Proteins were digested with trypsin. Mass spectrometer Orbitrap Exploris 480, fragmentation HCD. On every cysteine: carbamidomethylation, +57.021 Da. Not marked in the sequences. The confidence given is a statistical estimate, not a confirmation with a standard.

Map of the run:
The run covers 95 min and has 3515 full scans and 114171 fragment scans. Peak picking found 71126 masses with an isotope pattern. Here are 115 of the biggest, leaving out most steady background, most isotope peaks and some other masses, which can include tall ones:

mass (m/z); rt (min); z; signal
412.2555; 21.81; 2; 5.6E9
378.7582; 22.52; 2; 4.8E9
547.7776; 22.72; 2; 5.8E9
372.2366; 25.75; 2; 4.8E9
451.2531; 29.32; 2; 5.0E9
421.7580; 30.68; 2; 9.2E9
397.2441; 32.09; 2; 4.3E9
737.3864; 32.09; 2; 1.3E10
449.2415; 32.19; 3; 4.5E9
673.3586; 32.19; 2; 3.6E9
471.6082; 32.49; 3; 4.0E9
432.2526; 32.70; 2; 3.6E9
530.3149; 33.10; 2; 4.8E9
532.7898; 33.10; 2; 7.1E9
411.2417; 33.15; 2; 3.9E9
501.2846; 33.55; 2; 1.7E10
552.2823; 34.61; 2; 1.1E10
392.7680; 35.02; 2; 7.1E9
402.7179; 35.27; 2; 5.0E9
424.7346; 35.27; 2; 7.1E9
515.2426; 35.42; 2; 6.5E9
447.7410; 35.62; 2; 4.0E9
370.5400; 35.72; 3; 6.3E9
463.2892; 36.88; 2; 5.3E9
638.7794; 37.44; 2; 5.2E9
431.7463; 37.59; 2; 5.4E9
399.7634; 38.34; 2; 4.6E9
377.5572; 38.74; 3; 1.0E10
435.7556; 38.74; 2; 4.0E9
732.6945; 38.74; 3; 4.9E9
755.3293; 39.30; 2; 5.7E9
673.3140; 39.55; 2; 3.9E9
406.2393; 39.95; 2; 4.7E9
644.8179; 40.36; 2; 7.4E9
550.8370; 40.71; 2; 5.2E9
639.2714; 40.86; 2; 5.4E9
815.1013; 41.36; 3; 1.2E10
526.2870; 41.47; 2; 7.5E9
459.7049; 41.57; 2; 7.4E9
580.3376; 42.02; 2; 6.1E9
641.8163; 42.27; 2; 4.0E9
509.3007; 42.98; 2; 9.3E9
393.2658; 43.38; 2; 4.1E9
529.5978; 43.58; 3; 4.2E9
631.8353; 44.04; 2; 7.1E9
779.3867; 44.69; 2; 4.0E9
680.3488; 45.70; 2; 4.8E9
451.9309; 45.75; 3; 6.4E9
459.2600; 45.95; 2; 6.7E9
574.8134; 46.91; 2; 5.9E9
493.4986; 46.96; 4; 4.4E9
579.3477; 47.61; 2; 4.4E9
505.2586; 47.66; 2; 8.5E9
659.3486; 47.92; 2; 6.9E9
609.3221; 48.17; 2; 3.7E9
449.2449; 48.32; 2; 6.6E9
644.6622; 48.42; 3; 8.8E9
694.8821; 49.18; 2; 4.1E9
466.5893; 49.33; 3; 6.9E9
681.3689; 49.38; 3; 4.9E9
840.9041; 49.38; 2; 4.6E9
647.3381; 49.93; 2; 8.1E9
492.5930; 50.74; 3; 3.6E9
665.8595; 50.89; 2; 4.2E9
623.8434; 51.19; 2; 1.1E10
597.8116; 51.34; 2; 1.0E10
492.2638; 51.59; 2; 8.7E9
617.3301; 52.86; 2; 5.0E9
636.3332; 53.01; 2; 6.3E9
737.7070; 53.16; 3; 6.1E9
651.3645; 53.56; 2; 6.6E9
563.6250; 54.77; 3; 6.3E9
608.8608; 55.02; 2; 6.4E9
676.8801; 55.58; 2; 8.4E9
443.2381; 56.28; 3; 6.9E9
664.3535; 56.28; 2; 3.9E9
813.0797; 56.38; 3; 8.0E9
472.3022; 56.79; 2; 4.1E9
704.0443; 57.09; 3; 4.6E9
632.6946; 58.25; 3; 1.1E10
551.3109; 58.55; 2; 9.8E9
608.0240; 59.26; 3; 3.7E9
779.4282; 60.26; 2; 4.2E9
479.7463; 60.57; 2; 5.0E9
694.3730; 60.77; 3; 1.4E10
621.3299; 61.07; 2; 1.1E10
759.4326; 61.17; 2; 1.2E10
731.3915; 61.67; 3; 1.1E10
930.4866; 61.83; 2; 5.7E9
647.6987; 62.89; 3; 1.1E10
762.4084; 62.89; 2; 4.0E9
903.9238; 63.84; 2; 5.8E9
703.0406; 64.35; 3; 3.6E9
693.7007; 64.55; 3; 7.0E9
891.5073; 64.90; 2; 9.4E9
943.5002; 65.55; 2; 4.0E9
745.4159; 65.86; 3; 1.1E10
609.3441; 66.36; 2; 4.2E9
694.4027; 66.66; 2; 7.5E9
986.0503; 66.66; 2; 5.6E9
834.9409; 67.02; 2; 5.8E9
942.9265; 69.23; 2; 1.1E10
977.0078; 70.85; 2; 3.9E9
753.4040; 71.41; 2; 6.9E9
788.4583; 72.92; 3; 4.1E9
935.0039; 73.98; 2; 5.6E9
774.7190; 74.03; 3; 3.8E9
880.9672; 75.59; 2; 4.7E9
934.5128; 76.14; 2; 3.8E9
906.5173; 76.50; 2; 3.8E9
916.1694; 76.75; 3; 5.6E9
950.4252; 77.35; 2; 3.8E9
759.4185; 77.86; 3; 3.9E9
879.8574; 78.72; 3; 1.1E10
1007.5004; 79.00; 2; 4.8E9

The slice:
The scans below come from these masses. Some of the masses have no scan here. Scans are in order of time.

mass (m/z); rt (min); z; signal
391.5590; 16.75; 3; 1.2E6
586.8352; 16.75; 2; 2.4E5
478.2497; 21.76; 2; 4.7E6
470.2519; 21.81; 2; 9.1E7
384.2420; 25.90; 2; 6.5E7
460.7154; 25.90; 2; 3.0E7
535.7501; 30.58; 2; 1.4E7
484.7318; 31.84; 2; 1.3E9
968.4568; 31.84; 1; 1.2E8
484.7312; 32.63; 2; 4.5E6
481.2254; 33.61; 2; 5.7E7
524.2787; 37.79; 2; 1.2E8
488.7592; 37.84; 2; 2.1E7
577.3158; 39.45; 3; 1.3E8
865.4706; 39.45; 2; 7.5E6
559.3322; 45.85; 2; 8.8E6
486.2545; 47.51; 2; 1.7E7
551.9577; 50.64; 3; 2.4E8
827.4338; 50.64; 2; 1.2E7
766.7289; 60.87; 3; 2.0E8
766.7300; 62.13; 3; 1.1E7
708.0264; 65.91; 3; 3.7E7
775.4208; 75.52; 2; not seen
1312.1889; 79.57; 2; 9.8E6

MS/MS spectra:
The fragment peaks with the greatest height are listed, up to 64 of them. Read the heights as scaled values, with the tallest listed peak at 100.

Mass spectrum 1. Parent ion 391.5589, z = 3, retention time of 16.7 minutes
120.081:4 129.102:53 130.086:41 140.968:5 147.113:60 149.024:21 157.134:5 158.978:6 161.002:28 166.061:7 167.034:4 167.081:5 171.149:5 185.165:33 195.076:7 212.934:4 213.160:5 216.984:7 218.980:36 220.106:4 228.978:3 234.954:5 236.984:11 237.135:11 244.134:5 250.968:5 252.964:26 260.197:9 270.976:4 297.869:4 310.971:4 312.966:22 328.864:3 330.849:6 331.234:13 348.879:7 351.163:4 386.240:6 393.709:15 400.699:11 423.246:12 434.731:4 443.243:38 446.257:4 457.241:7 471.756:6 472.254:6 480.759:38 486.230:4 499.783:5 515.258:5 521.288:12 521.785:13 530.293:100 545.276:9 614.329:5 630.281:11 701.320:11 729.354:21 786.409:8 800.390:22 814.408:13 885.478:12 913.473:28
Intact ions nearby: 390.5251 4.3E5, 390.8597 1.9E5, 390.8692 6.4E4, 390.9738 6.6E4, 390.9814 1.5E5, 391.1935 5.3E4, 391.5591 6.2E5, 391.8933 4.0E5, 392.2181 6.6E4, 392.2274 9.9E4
Call: IVDRDKDAIK (0.99)
Fragment ions: 129.102 is y1-18 | 130.086 is y1-17 | 147.113 is y1 | 185.165 is a2 | 213.160 is b2 | 260.197 is y2 | 331.234 is y3 | 423.246 is y7^2 | 446.257 is y4 | 457.241 is b8^2 | 471.756 is y8-18^2 | 472.254 is y8-18^2+i | 480.759 is y8^2 | 486.230 is int(VDRD) | 515.258 is int(DRDK) | 521.288 is y9-18^2 | 521.785 is y9-17^2 | 530.293 is y9^2 | 885.478 is a8 | 913.473 is b8

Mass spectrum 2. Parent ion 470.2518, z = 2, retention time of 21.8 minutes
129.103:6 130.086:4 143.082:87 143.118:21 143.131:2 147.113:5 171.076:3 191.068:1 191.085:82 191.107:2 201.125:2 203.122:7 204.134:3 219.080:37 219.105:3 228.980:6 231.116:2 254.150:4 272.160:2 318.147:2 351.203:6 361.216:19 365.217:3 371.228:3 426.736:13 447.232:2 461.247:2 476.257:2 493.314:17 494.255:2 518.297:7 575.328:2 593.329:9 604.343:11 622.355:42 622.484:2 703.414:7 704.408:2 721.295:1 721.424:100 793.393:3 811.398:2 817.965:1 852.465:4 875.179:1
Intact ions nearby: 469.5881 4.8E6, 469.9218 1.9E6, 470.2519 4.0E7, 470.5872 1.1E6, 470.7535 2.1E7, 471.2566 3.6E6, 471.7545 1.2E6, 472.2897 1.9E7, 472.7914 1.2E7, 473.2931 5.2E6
Call: SMVEK(me)FGK (0.90)
Fragment ions: 129.103 is y1-18 | 130.086 is y1-17 | 147.113 is y1 | 191.085 is a2 | 203.122 is int(MV-28) | 204.134 is y2 | 219.080 is b2 | 231.116 is int(MV) | 254.150 is int(EK(me)-18) | 272.160 is int(EK(me)) | 318.147 is b3 | 351.203 is y3 | 361.216 is y6^2 | 371.228 is int(VEK(me)) | 426.736 is y7^2 | 461.247 is p-18^2 | 493.314 is y4 | 518.297 is int(VEK(me)F) | 604.343 is y5-18 | 622.355 is y5 | 703.414 is y6-18 | 721.424 is y6 | 793.393 is b7 | 852.465 is y7

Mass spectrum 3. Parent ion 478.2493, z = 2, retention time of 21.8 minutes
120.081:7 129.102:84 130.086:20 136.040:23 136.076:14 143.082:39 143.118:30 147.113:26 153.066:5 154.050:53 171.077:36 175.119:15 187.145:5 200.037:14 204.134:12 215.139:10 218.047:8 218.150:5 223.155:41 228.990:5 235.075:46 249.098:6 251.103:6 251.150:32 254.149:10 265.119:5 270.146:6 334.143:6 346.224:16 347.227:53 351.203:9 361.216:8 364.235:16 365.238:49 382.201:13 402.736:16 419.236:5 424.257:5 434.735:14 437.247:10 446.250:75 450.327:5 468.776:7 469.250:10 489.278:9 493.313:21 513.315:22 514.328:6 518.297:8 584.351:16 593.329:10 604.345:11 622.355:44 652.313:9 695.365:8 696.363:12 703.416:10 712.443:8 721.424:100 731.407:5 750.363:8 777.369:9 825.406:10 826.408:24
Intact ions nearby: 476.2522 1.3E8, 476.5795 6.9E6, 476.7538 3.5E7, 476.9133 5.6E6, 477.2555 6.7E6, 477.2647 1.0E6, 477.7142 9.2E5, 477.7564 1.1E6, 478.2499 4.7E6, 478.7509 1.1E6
Against scan 2, the neutral mass is about 16.00 Da heavier. Shared peaks include scan 2's y1, y2, y3, y4, y5, y6 and y6^2. Moved by the same mass, divided by the ion's charge: that scan's b2 to 235.075, b3 to 334.143, y7^2 to 434.735.
Call: SM(ox)VEK(me)FGK (0.90)
Fragment ions: 120.081 is immonium F | 129.102 is y1-18 | 130.086 is y1-17 | 147.113 is y1 | 171.077 is b2-64 | 204.134 is y2 | 235.075 is b2 | 270.146 is b3-64 | 334.143 is b3 | 351.203 is y3 | 361.216 is y6^2 | 402.736 is y7-64^2 | 434.735 is y7^2 | 446.250 is p-64^2 | 493.313 is y4 | 518.297 is int(VEK(me)F) | 604.345 is y5-18 | 622.355 is y5 | 703.416 is y6-18 | 721.424 is y6

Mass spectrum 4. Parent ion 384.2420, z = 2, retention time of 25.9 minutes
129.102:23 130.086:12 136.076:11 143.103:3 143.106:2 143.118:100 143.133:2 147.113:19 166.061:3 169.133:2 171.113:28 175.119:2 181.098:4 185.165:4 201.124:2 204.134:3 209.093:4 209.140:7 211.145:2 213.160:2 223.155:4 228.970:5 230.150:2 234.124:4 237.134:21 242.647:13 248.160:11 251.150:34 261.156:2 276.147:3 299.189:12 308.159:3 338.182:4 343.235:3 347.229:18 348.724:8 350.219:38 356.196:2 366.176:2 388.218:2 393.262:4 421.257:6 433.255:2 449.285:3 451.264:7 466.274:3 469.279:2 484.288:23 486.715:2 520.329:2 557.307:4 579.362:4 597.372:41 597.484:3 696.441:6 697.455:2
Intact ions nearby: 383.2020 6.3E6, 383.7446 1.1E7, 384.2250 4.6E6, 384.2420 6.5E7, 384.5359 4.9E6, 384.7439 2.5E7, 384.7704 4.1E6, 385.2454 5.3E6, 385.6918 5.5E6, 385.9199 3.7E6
Call: AVLHVTK (0.99)
Fragment ions: 129.102 is y1-18 | 130.086 is y1-17 | 143.118 is a2 | 147.113 is y1 | 171.113 is b2 | 185.165 is int(VL-28) | 201.124 is int(VT) | 209.140 is int(HV-28) | 213.160 is int(VL) | 223.155 is int(LH-28) | 230.150 is y2-18 | 237.134 is int(HV) | 242.647 is y4^2 | 248.160 is y2 | 251.150 is int(LH) | 299.189 is y5^2 | 338.182 is int(HVT) | 347.229 is y3 | 348.724 is y6^2 | 350.219 is int(VLH) | 393.262 is a4 | 421.257 is b4 | 449.285 is int(VLHV) | 451.264 is int(LHVT) | 466.274 is y4-18 | 484.288 is y4 | 520.329 is b5 | 579.362 is y5-18 | 597.372 is y5 | 696.441 is y6

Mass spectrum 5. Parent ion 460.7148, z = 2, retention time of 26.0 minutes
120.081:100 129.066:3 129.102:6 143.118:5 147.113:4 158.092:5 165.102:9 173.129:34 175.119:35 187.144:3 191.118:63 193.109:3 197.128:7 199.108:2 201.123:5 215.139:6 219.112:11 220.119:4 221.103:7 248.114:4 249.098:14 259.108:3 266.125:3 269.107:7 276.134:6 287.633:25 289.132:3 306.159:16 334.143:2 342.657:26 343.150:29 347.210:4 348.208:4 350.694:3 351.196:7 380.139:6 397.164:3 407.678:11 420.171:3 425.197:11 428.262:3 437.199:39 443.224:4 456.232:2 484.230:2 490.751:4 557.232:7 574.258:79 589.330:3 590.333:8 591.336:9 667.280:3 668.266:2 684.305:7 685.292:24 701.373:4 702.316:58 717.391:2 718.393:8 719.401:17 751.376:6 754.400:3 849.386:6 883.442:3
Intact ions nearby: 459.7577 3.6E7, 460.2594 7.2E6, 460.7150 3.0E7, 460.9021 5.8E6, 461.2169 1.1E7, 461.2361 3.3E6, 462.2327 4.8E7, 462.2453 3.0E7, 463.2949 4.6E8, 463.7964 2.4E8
Call: AFQHMMR (0.99)
Fragment ions: 120.081 is immonium F | 158.092 is y1-17 | 175.119 is y1 | 191.118 is a2 | 219.112 is b2 | 266.125 is int(QH) | 269.107 is int(HM) | 276.134 is int(FQ) | 287.633 is y4^2 | 289.132 is y2-17 | 306.159 is y2 | 343.150 is y5-17^2 | 397.164 is int(QHM) | 420.171 is y3-17 | 425.197 is y6^2 | 437.199 is y3 | 456.232 is a4 | 484.230 is b4 | 557.232 is y4-17 | 574.258 is y4 | 685.292 is y5-17 | 702.316 is y5 | 849.386 is y6

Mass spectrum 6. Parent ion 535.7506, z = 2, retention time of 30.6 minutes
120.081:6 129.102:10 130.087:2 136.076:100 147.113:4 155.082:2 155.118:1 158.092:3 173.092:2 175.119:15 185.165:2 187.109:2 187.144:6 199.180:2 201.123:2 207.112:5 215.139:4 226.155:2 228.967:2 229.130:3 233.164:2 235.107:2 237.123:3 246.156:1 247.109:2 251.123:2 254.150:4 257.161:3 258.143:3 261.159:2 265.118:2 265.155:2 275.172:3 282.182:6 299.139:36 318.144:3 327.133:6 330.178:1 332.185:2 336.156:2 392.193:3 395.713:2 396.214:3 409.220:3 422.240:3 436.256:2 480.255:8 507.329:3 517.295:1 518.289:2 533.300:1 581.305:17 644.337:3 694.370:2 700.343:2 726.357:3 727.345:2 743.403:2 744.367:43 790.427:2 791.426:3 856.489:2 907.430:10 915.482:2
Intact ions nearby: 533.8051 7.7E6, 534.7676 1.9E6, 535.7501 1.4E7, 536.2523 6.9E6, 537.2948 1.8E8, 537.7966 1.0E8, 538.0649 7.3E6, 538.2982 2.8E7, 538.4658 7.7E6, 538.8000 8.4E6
Call: YYYTAYAR (0.99)
Fragment ions: 136.076 is immonium Y | 155.082 is int(TA-18) | 158.092 is y1-17 | 173.092 is int(TA) | 175.119 is y1 | 207.112 is int(AY-28) | 229.130 is y2-17 | 235.107 is int(AY) | 237.123 is int(YT-28) | 246.156 is y2 | 247.109 is int(YT-18) | 265.118 is int(YT) | 299.139 is a2 | 318.144 is int(YTA-18) | 327.133 is b2 | 336.156 is int(YTA) | 392.193 is y3-17 | 409.220 is y3 | 480.255 is y4 | 581.305 is y5 | 726.357 is y6-18 | 727.345 is y6-17 | 744.367 is y6 | 907.430 is y7

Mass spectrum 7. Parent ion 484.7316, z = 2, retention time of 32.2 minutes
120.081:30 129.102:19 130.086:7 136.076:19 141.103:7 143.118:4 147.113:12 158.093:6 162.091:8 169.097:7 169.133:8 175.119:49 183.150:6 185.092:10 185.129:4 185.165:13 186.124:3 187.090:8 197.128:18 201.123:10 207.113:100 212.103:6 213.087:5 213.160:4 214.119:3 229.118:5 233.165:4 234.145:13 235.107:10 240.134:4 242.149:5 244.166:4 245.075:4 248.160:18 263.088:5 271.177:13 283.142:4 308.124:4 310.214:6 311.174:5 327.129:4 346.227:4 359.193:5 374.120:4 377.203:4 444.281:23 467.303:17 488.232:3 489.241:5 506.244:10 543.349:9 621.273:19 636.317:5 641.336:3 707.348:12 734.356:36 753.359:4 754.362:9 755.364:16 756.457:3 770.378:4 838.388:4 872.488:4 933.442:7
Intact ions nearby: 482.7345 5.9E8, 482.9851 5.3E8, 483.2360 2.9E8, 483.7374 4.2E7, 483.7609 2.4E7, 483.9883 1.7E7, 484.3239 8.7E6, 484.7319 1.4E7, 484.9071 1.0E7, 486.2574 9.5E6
Call: SFLDEETK (0.99)
Fragment ions: 120.081 is immonium F | 129.102 is y1-18 | 130.086 is y1-17 | 147.113 is y1 | 207.113 is a2 | 235.107 is b2 | 248.160 is y2 | 359.193 is y3-18 | 374.120 is int(DEE) | 377.203 is y3 | 488.232 is y4-18 | 506.244 is y4 | 621.273 is y5 | 734.356 is y6

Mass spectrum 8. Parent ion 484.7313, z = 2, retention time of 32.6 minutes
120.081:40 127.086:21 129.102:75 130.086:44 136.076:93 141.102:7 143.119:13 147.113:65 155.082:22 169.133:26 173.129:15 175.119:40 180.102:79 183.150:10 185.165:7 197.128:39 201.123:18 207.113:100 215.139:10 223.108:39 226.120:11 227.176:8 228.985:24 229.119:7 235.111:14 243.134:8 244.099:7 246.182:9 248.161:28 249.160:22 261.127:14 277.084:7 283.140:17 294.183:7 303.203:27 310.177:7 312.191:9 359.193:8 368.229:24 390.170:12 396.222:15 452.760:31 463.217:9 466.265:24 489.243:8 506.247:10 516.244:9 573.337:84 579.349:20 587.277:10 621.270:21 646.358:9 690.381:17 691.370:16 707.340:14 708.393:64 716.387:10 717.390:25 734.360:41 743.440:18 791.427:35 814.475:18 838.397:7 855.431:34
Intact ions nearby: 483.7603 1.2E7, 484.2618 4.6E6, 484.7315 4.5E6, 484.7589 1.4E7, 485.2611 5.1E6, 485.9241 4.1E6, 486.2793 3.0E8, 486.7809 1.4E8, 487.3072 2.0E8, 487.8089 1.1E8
Same precursor as scan 7 and at about the same time. The peaks in common include scan 7's b2, y1, y2, y4, y5 and y6.
Call: SFLDEETK (0.99)
Fragment ions: 120.081 is immonium F | 129.102 is y1-18 | 130.086 is y1-17 | 147.113 is y1 | 207.113 is a2 | 235.111 is b2 | 248.161 is y2 | 359.193 is y3-18 | 463.217 is b4 | 506.247 is y4 | 621.270 is y5 | 734.360 is y6

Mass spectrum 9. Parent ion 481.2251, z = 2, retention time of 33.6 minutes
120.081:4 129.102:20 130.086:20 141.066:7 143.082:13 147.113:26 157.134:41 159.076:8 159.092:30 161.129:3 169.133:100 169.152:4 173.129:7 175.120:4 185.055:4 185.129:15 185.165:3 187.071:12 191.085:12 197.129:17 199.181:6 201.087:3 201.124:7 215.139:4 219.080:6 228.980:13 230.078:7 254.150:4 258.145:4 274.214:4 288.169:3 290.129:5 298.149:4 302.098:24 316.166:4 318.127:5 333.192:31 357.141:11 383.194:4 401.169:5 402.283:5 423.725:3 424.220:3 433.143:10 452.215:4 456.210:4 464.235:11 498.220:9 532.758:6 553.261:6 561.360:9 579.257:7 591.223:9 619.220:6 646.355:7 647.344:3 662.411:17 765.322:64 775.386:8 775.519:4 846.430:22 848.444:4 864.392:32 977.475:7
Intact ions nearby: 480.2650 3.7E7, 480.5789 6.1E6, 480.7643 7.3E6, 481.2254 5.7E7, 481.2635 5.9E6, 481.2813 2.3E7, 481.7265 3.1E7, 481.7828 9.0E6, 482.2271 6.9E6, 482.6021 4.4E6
Call: PVGEDMWK (0.99)
Fragment ions: 129.102 is y1-18 | 130.086 is y1-17 | 147.113 is y1 | 159.076 is int(GE-28) | 159.092 is immonium W | 169.133 is a2 | 187.071 is int(GE) | 197.129 is b2 | 254.150 is b3 | 290.129 is y4^2 | 302.098 is int(GED) | 316.166 is y2-17 | 318.127 is int(MW) | 333.192 is y2 | 383.194 is b4 | 401.169 is int(VGED) | 464.235 is y3 | 498.220 is b5 | 579.257 is y4 | 765.322 is y6 | 864.392 is y7

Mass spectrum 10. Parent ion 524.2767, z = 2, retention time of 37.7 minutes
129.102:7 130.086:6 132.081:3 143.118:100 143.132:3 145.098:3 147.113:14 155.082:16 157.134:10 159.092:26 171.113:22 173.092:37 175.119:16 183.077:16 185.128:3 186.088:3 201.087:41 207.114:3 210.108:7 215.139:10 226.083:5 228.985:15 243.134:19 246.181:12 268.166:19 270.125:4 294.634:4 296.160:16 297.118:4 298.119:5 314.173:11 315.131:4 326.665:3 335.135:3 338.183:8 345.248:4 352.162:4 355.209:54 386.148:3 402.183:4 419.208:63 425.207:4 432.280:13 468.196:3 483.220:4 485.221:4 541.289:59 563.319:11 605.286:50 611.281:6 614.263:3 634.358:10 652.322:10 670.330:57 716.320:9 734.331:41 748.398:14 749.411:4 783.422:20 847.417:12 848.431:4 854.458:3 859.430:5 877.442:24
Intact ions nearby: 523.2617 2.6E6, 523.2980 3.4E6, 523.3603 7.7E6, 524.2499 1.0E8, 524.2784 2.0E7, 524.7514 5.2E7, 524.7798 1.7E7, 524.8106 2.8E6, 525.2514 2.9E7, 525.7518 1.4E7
Call: GIENAMSVVK (0.99)
Fragment ions: 129.102 is y1-18 | 130.086 is y1-17 | 143.118 is a2 | 147.113 is y1 | 171.113 is b2 | 246.181 is y2 | 297.118 is int(ENA-18) | 315.131 is int(ENA) | 345.248 is y3 | 432.280 is y4 | 563.319 is y5 | 634.358 is y6 | 748.398 is y7 | 859.430 is y8-18 | 877.442 is y8

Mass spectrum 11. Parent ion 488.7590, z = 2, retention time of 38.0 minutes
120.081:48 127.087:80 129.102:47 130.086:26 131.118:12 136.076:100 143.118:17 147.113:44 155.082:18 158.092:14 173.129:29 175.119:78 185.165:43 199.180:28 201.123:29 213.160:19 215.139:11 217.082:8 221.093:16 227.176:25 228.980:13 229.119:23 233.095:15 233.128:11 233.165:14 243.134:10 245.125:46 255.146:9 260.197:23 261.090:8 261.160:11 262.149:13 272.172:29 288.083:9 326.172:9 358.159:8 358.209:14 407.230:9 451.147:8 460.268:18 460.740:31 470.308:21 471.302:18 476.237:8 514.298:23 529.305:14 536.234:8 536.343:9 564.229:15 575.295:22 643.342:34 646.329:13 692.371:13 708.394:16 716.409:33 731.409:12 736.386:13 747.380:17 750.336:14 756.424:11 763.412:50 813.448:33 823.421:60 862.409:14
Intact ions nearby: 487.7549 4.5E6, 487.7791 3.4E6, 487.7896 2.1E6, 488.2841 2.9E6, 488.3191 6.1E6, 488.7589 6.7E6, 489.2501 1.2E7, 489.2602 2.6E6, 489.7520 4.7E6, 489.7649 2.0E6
Call: YGIEIEPR (0.99)
Fragment ions: 136.076 is immonium Y | 158.092 is y1-17 | 175.119 is y1 | 221.093 is b2 | 255.146 is y2-17 | 272.172 is y2 | 407.230 is y7^2 | 514.298 is y4 | 643.342 is y5 | 756.424 is y6 | 813.448 is y7

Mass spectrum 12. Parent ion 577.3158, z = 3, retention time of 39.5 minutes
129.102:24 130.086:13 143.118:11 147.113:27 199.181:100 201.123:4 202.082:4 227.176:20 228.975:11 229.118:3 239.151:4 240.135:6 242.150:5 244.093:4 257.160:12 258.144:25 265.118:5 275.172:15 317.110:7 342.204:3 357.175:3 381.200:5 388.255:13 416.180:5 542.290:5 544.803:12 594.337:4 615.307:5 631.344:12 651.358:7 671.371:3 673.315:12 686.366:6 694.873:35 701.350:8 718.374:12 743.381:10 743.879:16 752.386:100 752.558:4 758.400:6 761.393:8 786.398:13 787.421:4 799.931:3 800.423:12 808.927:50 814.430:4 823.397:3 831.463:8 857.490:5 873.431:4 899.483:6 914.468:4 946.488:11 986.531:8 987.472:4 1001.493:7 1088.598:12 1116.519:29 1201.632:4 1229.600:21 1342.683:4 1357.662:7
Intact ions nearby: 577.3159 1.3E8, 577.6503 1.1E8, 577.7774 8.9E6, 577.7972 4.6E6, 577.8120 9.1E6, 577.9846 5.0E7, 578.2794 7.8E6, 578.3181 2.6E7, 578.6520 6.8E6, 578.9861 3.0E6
Call: LLDSNVK(me)DLSGGELQK (0.90)
Fragment ions: 129.102 is y1-18 | 130.086 is y1-17 | 147.113 is y1 | 199.181 is a2 | 201.123 is int(LS) | 202.082 is int(SN) | 227.176 is b2 | 229.118 is int(LD) | 242.150 is int(LQ) | 244.093 is int(GGE) | 257.160 is y2-18 | 258.144 is y2-17 | 275.172 is y2 | 317.110 is int(DSN) | 342.204 is b3 | 357.175 is int(GGEL) | 388.255 is y3 | 416.180 is int(DSNV) | 544.803 is y10^2 | 594.337 is y11^2 | 631.344 is y6 | 651.358 is y12^2 | 686.366 is y13-17^2 | 694.873 is y13^2 | 701.350 is y7-17 | 718.374 is y7 | 743.381 is y14-18^2 | 743.879 is y14-17^2 | 752.386 is y14^2 | 799.931 is y15-18^2 | 800.423 is y15-17^2 | 808.927 is y15^2 | 814.430 is y8-17 | 831.463 is y8 | 899.483 is b8 | 946.488 is y9 | 1088.598 is y10 | 1342.683 is b13

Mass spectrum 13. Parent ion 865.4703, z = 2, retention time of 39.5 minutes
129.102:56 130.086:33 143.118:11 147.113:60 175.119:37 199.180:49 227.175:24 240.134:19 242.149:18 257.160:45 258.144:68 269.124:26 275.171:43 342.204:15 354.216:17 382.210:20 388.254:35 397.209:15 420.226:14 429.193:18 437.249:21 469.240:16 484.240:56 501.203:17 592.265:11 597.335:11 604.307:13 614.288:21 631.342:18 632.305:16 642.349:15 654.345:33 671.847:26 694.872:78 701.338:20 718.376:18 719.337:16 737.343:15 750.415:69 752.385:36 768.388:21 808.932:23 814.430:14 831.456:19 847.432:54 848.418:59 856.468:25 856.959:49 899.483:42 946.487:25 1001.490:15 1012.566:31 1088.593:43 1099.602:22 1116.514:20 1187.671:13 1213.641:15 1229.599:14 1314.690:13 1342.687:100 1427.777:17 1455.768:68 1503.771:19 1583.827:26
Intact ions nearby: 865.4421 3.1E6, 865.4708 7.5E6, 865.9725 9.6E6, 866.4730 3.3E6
Same neutral mass as scan 12, in a different charge state and at about the same time. Recurring here: scan 12's y6, y7, y8, y9, y10, y13^2, y14^2 and y15^2.
Call: LLDSNVK(me)DLSGGELQK (0.85)
Fragment ions: 129.102 is y1-18 | 130.086 is y1-17 | 147.113 is y1 | 199.180 is a2 | 227.175 is b2 | 242.149 is int(LQ) | 257.160 is y2-18 | 258.144 is y2-17 | 275.171 is y2 | 342.204 is b3 | 388.254 is y3 | 631.342 is y6 | 642.349 is b6 | 671.847 is b13^2 | 694.872 is y13^2 | 718.376 is y7 | 752.385 is y14^2 | 808.932 is y15^2 | 814.430 is y8-17 | 831.456 is y8 | 856.468 is p-18^2 | 856.959 is p-17^2 | 899.483 is b8 | 946.487 is y9 | 1012.566 is b9 | 1088.593 is y10 | 1099.602 is b10 | 1187.671 is y11 | 1213.641 is b12 | 1314.690 is a13 | 1342.687 is b13 | 1427.777 is a14 | 1455.768 is b14 | 1503.771 is y14 | 1583.827 is b15

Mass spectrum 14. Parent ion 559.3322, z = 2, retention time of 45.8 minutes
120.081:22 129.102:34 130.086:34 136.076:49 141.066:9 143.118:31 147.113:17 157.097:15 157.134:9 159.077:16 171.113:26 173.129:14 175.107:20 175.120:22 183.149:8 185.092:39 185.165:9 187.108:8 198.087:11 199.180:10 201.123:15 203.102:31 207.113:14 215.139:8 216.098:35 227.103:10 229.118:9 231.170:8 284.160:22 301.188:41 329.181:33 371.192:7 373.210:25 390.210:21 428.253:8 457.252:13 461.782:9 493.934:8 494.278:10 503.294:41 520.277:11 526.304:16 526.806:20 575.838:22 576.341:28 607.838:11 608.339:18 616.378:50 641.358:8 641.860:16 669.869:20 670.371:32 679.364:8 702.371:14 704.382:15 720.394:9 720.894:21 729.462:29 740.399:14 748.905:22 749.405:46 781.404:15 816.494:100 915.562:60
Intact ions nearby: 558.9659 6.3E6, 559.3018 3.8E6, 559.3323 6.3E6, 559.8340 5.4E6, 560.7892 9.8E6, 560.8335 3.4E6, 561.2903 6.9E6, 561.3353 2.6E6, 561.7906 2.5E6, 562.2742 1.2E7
Call: TTVSLLLSQR (0.99)
Fragment ions: 175.107 is a2 | 175.120 is y1 | 185.092 is b2-18 | 203.102 is b2 | 284.160 is b3-18 | 329.181 is int(LSQ) | 371.192 is b4-18 | 390.210 is y3 | 503.294 is y4 | 616.378 is y5 | 729.462 is y6 | 816.494 is y7 | 915.562 is y8

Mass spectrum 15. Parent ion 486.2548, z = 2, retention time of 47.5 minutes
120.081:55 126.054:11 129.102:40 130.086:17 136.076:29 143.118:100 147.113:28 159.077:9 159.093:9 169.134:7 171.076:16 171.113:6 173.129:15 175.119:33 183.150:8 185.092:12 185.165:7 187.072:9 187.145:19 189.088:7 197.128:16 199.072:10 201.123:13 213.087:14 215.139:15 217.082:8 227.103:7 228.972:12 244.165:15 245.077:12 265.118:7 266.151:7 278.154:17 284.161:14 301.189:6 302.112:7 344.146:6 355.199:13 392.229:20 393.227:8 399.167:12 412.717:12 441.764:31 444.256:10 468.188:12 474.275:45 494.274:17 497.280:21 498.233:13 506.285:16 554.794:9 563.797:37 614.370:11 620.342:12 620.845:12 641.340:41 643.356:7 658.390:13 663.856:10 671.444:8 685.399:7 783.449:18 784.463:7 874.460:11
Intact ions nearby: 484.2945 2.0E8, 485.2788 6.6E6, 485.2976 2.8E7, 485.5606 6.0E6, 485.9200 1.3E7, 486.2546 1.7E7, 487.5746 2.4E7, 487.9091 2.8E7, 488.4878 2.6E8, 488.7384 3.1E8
Call: PDWVPVMK (0.99)
Fragment ions: 129.102 is y1-18 | 130.086 is y1-17 | 147.113 is y1 | 159.093 is immonium W | 185.092 is a2 | 213.087 is b2 | 278.154 is y2 | 399.167 is b3 | 474.275 is y4 | 498.233 is b4

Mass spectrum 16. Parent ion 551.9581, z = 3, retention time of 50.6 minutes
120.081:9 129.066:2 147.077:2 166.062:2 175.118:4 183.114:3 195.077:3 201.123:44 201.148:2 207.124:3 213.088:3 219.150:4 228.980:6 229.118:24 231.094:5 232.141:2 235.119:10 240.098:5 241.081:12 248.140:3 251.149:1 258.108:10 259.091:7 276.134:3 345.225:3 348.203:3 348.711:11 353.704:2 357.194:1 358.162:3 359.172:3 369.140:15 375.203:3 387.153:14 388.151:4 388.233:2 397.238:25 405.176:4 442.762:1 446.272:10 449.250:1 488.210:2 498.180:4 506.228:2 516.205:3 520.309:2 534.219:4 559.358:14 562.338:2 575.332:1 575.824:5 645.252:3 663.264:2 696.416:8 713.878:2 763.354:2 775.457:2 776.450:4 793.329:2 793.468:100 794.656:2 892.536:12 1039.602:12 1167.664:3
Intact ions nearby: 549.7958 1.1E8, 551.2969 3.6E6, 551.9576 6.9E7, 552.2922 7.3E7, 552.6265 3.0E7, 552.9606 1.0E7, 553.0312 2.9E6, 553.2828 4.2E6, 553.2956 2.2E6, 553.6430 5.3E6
Call: VEEEQFVPHLTLGR (0.99)
Fragment ions: 120.081 is immonium F | 175.118 is y1 | 201.123 is a2 | 207.124 is int(PH-28) | 229.118 is b2 | 232.141 is y2 | 235.119 is int(PH) | 240.098 is int(EQ-18) | 241.081 is int(EE-18) | 248.140 is int(QF-28) | 251.149 is int(HL) | 258.108 is int(EQ) | 259.091 is int(EE) | 276.134 is int(QF) | 345.225 is y3 | 348.203 is int(PHL) | 348.711 is y6^2 | 358.162 is b3 | 369.140 is int(EEQ-18) | 375.203 is int(QFV) | 387.153 is int(EEQ) | 388.233 is y7-18^2 | 397.238 is y7^2 | 405.176 is int(EQF) | 446.272 is y4 | 449.250 is int(PHLT) | 520.309 is y9^2 | 534.219 is int(EEQF) | 559.358 is y5 | 562.338 is int(PHLTL) | 575.332 is y10-18^2 | 575.824 is y10-17^2 | 696.416 is y6 | 775.457 is y7-18 | 793.468 is y7 | 892.536 is y8 | 1039.602 is y9 | 1167.664 is y10

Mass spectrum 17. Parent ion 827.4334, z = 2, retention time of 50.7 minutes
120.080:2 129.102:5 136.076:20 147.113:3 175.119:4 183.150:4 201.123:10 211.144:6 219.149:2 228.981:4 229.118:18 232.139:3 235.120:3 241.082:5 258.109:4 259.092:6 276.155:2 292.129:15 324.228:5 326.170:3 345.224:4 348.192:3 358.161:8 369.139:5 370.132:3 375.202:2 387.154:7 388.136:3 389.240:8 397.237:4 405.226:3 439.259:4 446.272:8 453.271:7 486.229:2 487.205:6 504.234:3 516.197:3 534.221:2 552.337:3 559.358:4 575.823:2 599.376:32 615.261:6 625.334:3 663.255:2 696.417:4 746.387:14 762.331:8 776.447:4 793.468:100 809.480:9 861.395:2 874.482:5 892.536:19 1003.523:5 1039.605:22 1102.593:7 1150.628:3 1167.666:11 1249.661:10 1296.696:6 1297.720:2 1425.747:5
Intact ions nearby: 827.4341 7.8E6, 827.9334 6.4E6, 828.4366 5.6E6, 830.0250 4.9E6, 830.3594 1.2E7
The same neutral mass as scan 16, at another charge and at about the same time. The peaks in common include that scan's y4, y5, y6, y7, y7^2, y8, y9 and y10.
Call: VEEEQFVPHLTLGR (0.99)
Fragment ions: 120.080 is immonium F | 175.119 is y1 | 201.123 is a2 | 229.118 is b2 | 232.139 is y2 | 235.120 is int(PH) | 241.082 is int(EE-18) | 258.109 is int(EQ) | 259.092 is int(EE) | 345.224 is y3 | 358.161 is b3 | 369.139 is int(EEQ-18) | 375.202 is int(QFV) | 387.154 is int(EEQ) | 388.136 is int(EEE) | 397.237 is y7^2 | 446.272 is y4 | 487.205 is b4 | 516.197 is int(EEEQ) | 534.221 is int(EEQF) | 559.358 is y5 | 575.823 is y10-17^2 | 615.261 is b5 | 696.417 is y6 | 762.331 is b6 | 776.447 is y7-17 | 793.468 is y7 | 861.395 is b7 | 892.536 is y8 | 1039.605 is y9 | 1150.628 is y10-17 | 1167.666 is y10 | 1296.696 is y11 | 1425.747 is y12

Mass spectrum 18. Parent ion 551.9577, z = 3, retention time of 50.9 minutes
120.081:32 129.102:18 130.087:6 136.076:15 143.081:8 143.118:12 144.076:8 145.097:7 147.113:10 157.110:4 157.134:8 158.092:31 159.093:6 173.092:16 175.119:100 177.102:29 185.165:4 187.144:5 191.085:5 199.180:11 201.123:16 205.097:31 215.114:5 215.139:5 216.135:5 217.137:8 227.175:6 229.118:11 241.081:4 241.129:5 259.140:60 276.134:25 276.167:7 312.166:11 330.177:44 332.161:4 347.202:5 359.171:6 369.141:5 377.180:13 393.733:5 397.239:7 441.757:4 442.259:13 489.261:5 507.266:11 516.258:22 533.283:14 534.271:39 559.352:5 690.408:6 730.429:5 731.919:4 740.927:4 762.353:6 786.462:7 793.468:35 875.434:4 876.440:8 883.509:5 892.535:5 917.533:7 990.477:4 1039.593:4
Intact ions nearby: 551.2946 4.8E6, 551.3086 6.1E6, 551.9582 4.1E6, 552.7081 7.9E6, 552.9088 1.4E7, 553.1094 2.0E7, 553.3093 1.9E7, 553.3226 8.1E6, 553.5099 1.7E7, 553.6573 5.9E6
Same neutral mass as scan 17, in a different charge state and at about the same time. The peaks in common include that scan's b2, y1, y5, y7, y7^2, y8 and y9.
Call: VEEEQFVPHLTLGR (0.90)
Fragment ions: 120.081 is immonium F | 157.110 is y1-18 | 158.092 is y1-17 | 175.119 is y1 | 201.123 is a2 | 215.114 is y2-17 | 229.118 is b2 | 397.239 is y7^2 | 559.352 is y5 | 793.468 is y7 | 892.535 is y8 | 1039.593 is y9

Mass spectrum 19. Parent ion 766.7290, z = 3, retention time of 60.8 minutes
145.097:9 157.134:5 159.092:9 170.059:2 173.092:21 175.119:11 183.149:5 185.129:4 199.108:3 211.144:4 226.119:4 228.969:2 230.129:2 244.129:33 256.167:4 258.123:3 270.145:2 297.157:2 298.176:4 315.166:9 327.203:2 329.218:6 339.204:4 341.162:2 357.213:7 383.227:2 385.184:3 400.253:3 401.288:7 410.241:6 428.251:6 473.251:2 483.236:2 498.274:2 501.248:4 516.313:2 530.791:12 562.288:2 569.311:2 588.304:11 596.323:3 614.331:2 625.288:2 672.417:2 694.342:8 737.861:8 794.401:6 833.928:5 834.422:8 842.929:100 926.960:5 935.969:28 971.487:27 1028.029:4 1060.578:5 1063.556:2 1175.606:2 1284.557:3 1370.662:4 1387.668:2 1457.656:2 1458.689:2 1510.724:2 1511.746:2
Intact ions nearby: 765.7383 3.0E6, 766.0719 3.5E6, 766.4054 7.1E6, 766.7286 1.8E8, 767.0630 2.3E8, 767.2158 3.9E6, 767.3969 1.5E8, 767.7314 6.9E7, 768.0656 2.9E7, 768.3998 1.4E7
Call: TAAIAWPLSPDDATSERDIIR (0.99)
Fragment ions: 145.097 is a2 | 157.134 is int(AI-28) | 159.092 is immonium W | 173.092 is b2 | 175.119 is y1 | 183.149 is int(PL-28) | 185.129 is int(AI) | 211.144 is int(PL) | 226.119 is b3-18 | 230.129 is int(AW-28) | 244.129 is b3 | 256.167 is int(AAI) | 258.123 is int(AW) | 298.176 is int(PLS) | 327.203 is int(AAIA) | 329.218 is a4 | 339.204 is b4-18 | 357.213 is b4 | 400.253 is a5 | 401.288 is y3 | 410.241 is b5-18 | 428.251 is b5 | 516.313 is y4 | 530.791 is y9^2 | 588.304 is y10^2 | 596.323 is b6-18 | 614.331 is b6 | 625.288 is int(PLSPDD) | 672.417 is y5 | 694.342 is y12^2 | 737.861 is y13^2 | 794.401 is y14^2 | 833.928 is y15-18^2 | 834.422 is y15-17^2 | 842.929 is y15^2 | 926.960 is y16-18^2 | 935.969 is y16^2 | 971.487 is y17^2 | 1028.029 is y18^2 | 1060.578 is y9 | 1063.556 is y19^2 | 1175.606 is y10 | 1370.662 is y12-17

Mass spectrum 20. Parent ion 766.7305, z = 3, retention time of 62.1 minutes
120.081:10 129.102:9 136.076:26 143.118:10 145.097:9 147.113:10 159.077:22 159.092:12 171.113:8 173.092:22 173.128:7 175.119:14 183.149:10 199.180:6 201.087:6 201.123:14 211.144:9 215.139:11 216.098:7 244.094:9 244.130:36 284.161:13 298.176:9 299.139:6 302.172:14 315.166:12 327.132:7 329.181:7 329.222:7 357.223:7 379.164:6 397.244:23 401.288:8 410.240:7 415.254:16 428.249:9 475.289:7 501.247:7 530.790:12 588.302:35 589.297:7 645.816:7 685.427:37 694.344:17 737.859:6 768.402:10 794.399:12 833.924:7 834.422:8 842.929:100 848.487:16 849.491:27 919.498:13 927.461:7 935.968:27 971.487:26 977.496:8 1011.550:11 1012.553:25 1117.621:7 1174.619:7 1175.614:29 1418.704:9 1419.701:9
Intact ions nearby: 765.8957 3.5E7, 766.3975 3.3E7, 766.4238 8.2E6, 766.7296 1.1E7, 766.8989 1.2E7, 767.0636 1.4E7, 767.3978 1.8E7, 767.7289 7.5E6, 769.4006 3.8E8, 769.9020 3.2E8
Same precursor as scan 19. The peaks in common include scan 19's y9^2, y10^2, y12^2, y13^2, y14^2, y15^2, y16^2 and y17^2.
Call: TAAIAWPLSPDDATSERDIIR (0.99)
Fragment ions: 145.097 is a2 | 159.092 is immonium W | 173.092 is b2 | 173.128 is int(LS-28) | 175.119 is y1 | 183.149 is int(PL-28) | 201.123 is int(LS) | 211.144 is int(PL) | 244.130 is b3 | 298.176 is int(PLS) | 401.288 is y3 | 410.240 is b5-18 | 428.249 is b5 | 530.790 is y9^2 | 588.302 is y10^2 | 645.816 is y11^2 | 694.344 is y12^2 | 737.859 is y13^2 | 794.399 is y14^2 | 833.924 is y15-18^2 | 834.422 is y15-17^2 | 842.929 is y15^2 | 927.461 is y16-17^2 | 935.968 is y16^2 | 971.487 is y17^2

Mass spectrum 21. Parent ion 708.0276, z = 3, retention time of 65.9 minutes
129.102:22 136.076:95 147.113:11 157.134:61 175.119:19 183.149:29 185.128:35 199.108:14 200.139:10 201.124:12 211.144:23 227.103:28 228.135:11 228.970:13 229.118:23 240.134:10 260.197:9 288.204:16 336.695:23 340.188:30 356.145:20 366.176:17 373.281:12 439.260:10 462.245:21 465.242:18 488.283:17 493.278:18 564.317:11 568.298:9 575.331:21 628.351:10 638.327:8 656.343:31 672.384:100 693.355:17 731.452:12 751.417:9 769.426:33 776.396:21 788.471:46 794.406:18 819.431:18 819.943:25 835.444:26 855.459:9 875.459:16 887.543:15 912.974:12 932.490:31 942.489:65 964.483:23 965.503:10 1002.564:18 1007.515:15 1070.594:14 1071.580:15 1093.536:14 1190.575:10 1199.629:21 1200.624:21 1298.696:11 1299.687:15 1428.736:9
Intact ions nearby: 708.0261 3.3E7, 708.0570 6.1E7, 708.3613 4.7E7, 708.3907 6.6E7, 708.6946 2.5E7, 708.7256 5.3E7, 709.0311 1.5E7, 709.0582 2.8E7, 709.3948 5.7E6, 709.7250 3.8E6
Call: EIIHYLYPEEYPLWTR (0.99)
Fragment ions: 136.076 is immonium Y | 175.119 is y1 | 336.695 is y5^2 | 356.145 is int(PEE) | 462.245 is y3 | 493.278 is b4 | 575.331 is y4 | 628.351 is a5 | 638.327 is b5-18 | 656.343 is b5 | 672.384 is y5 | 751.417 is b6-18 | 769.426 is b6 | 835.444 is y6 | 932.490 is b7 | 964.483 is y7 | 1093.536 is y8 | 1190.575 is y9
Probably mixed in: VEHVVETVNLDVGGMGIILK (3+), giving 147.113 is y1 | 229.118 is b2 | 260.197 is y2 | 366.176 is b3 | 373.281 is y3 | 564.317 is b5 | 693.355 is b6 | 731.452 is y7 | 788.471 is y8 | 794.406 is b7 | 887.543 is y9 | 1002.564 is y10 | 1007.515 is b9

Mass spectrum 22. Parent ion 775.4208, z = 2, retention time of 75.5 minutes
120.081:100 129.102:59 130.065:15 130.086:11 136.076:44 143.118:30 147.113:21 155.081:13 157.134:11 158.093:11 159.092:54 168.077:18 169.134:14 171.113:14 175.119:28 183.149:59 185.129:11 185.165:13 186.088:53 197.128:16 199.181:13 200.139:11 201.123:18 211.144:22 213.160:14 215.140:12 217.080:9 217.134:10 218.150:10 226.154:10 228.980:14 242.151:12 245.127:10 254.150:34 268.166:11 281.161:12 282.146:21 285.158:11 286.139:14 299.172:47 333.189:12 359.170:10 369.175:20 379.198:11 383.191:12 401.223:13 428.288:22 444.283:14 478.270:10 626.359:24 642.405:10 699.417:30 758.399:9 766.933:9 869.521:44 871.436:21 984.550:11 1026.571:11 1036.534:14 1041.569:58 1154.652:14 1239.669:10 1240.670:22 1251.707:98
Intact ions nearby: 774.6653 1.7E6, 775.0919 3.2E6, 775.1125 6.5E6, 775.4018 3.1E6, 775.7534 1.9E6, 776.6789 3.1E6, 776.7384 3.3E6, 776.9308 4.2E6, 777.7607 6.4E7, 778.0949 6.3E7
Call: unidentified

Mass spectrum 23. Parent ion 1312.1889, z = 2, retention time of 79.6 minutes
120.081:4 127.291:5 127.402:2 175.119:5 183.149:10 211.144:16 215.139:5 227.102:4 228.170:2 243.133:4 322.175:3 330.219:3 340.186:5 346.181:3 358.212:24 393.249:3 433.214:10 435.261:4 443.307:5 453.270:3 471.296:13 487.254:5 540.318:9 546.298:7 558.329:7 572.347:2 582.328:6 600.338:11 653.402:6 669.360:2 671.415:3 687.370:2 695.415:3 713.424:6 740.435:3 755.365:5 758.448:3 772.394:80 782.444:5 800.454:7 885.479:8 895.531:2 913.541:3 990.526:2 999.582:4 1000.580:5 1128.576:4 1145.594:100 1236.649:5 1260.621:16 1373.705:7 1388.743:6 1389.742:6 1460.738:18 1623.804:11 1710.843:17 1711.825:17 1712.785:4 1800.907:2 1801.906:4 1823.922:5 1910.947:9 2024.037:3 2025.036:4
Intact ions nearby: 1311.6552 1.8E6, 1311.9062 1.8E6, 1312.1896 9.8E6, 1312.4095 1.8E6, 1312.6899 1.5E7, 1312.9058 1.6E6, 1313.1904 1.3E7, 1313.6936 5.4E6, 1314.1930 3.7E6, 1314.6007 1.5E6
Call: EIPLFLSLSYSLDPYIPEISGNR (0.99)
Fragment ions: 120.081 is immonium F | 175.119 is y1 | 183.149 is int(IP-28) | 211.144 is int(IP) | 215.139 is a2 | 227.102 is int(PE) | 243.133 is b2 | 322.175 is b3-18 | 340.186 is b3 | 346.181 is y3 | 358.212 is int(PLF) | 433.214 is y4 | 435.261 is b4-18 | 453.270 is b4 | 471.296 is int(IPLF) | 546.298 is y5 | 558.329 is int(PLFLS) | 572.347 is a5 | 582.328 is b5-18 | 600.338 is b5 | 671.415 is int(PLFLSL) | 695.415 is b6-18 | 713.424 is b6 | 755.365 is y7-17 | 772.394 is y7 | 782.444 is b7-18 | 800.454 is b7 | 885.479 is y8 | 895.531 is b8-18 | 913.541 is b8 | 1000.580 is b9 | 1128.576 is y10-17 | 1145.594 is y10 | 1260.621 is y11 | 1373.705 is y12 | 1460.738 is y13 | 1623.804 is y14 | 1710.843 is y15 | 1823.922 is y16 | 1910.947 is y17 | 2024.037 is y18 | 2025.036 is y18+i

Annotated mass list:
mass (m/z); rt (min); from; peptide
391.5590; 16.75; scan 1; IVDRDKDAIK
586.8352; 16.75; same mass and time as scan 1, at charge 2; IVDRDKDAIK
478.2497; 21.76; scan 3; SM(ox)VEK(me)FGK
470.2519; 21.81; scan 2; SMVEK(me)FGK
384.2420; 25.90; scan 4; AVLHVTK
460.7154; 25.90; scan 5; AFQHMMR
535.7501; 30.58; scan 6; YYYTAYAR
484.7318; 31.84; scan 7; SFLDEETK
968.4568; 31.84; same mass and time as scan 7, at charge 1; SFLDEETK
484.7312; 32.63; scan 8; SFLDEETK
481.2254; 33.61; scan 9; PVGEDMWK
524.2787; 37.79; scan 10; GIENAMSVVK
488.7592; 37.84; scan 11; YGIEIEPR
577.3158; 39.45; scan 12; LLDSNVK(me)DLSGGELQK
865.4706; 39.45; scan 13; LLDSNVK(me)DLSGGELQK
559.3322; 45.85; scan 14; TTVSLLLSQR
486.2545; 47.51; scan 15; PDWVPVMK
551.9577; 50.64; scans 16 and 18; VEEEQFVPHLTLGR
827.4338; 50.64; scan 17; VEEEQFVPHLTLGR
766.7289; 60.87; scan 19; TAAIAWPLSPDDATSERDIIR
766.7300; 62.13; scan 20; TAAIAWPLSPDDATSERDIIR
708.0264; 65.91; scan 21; EIIHYLYPEEYPLWTR
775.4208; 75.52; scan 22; no label
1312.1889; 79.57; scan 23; EIPLFLSLSYSLDPYIPEISGNR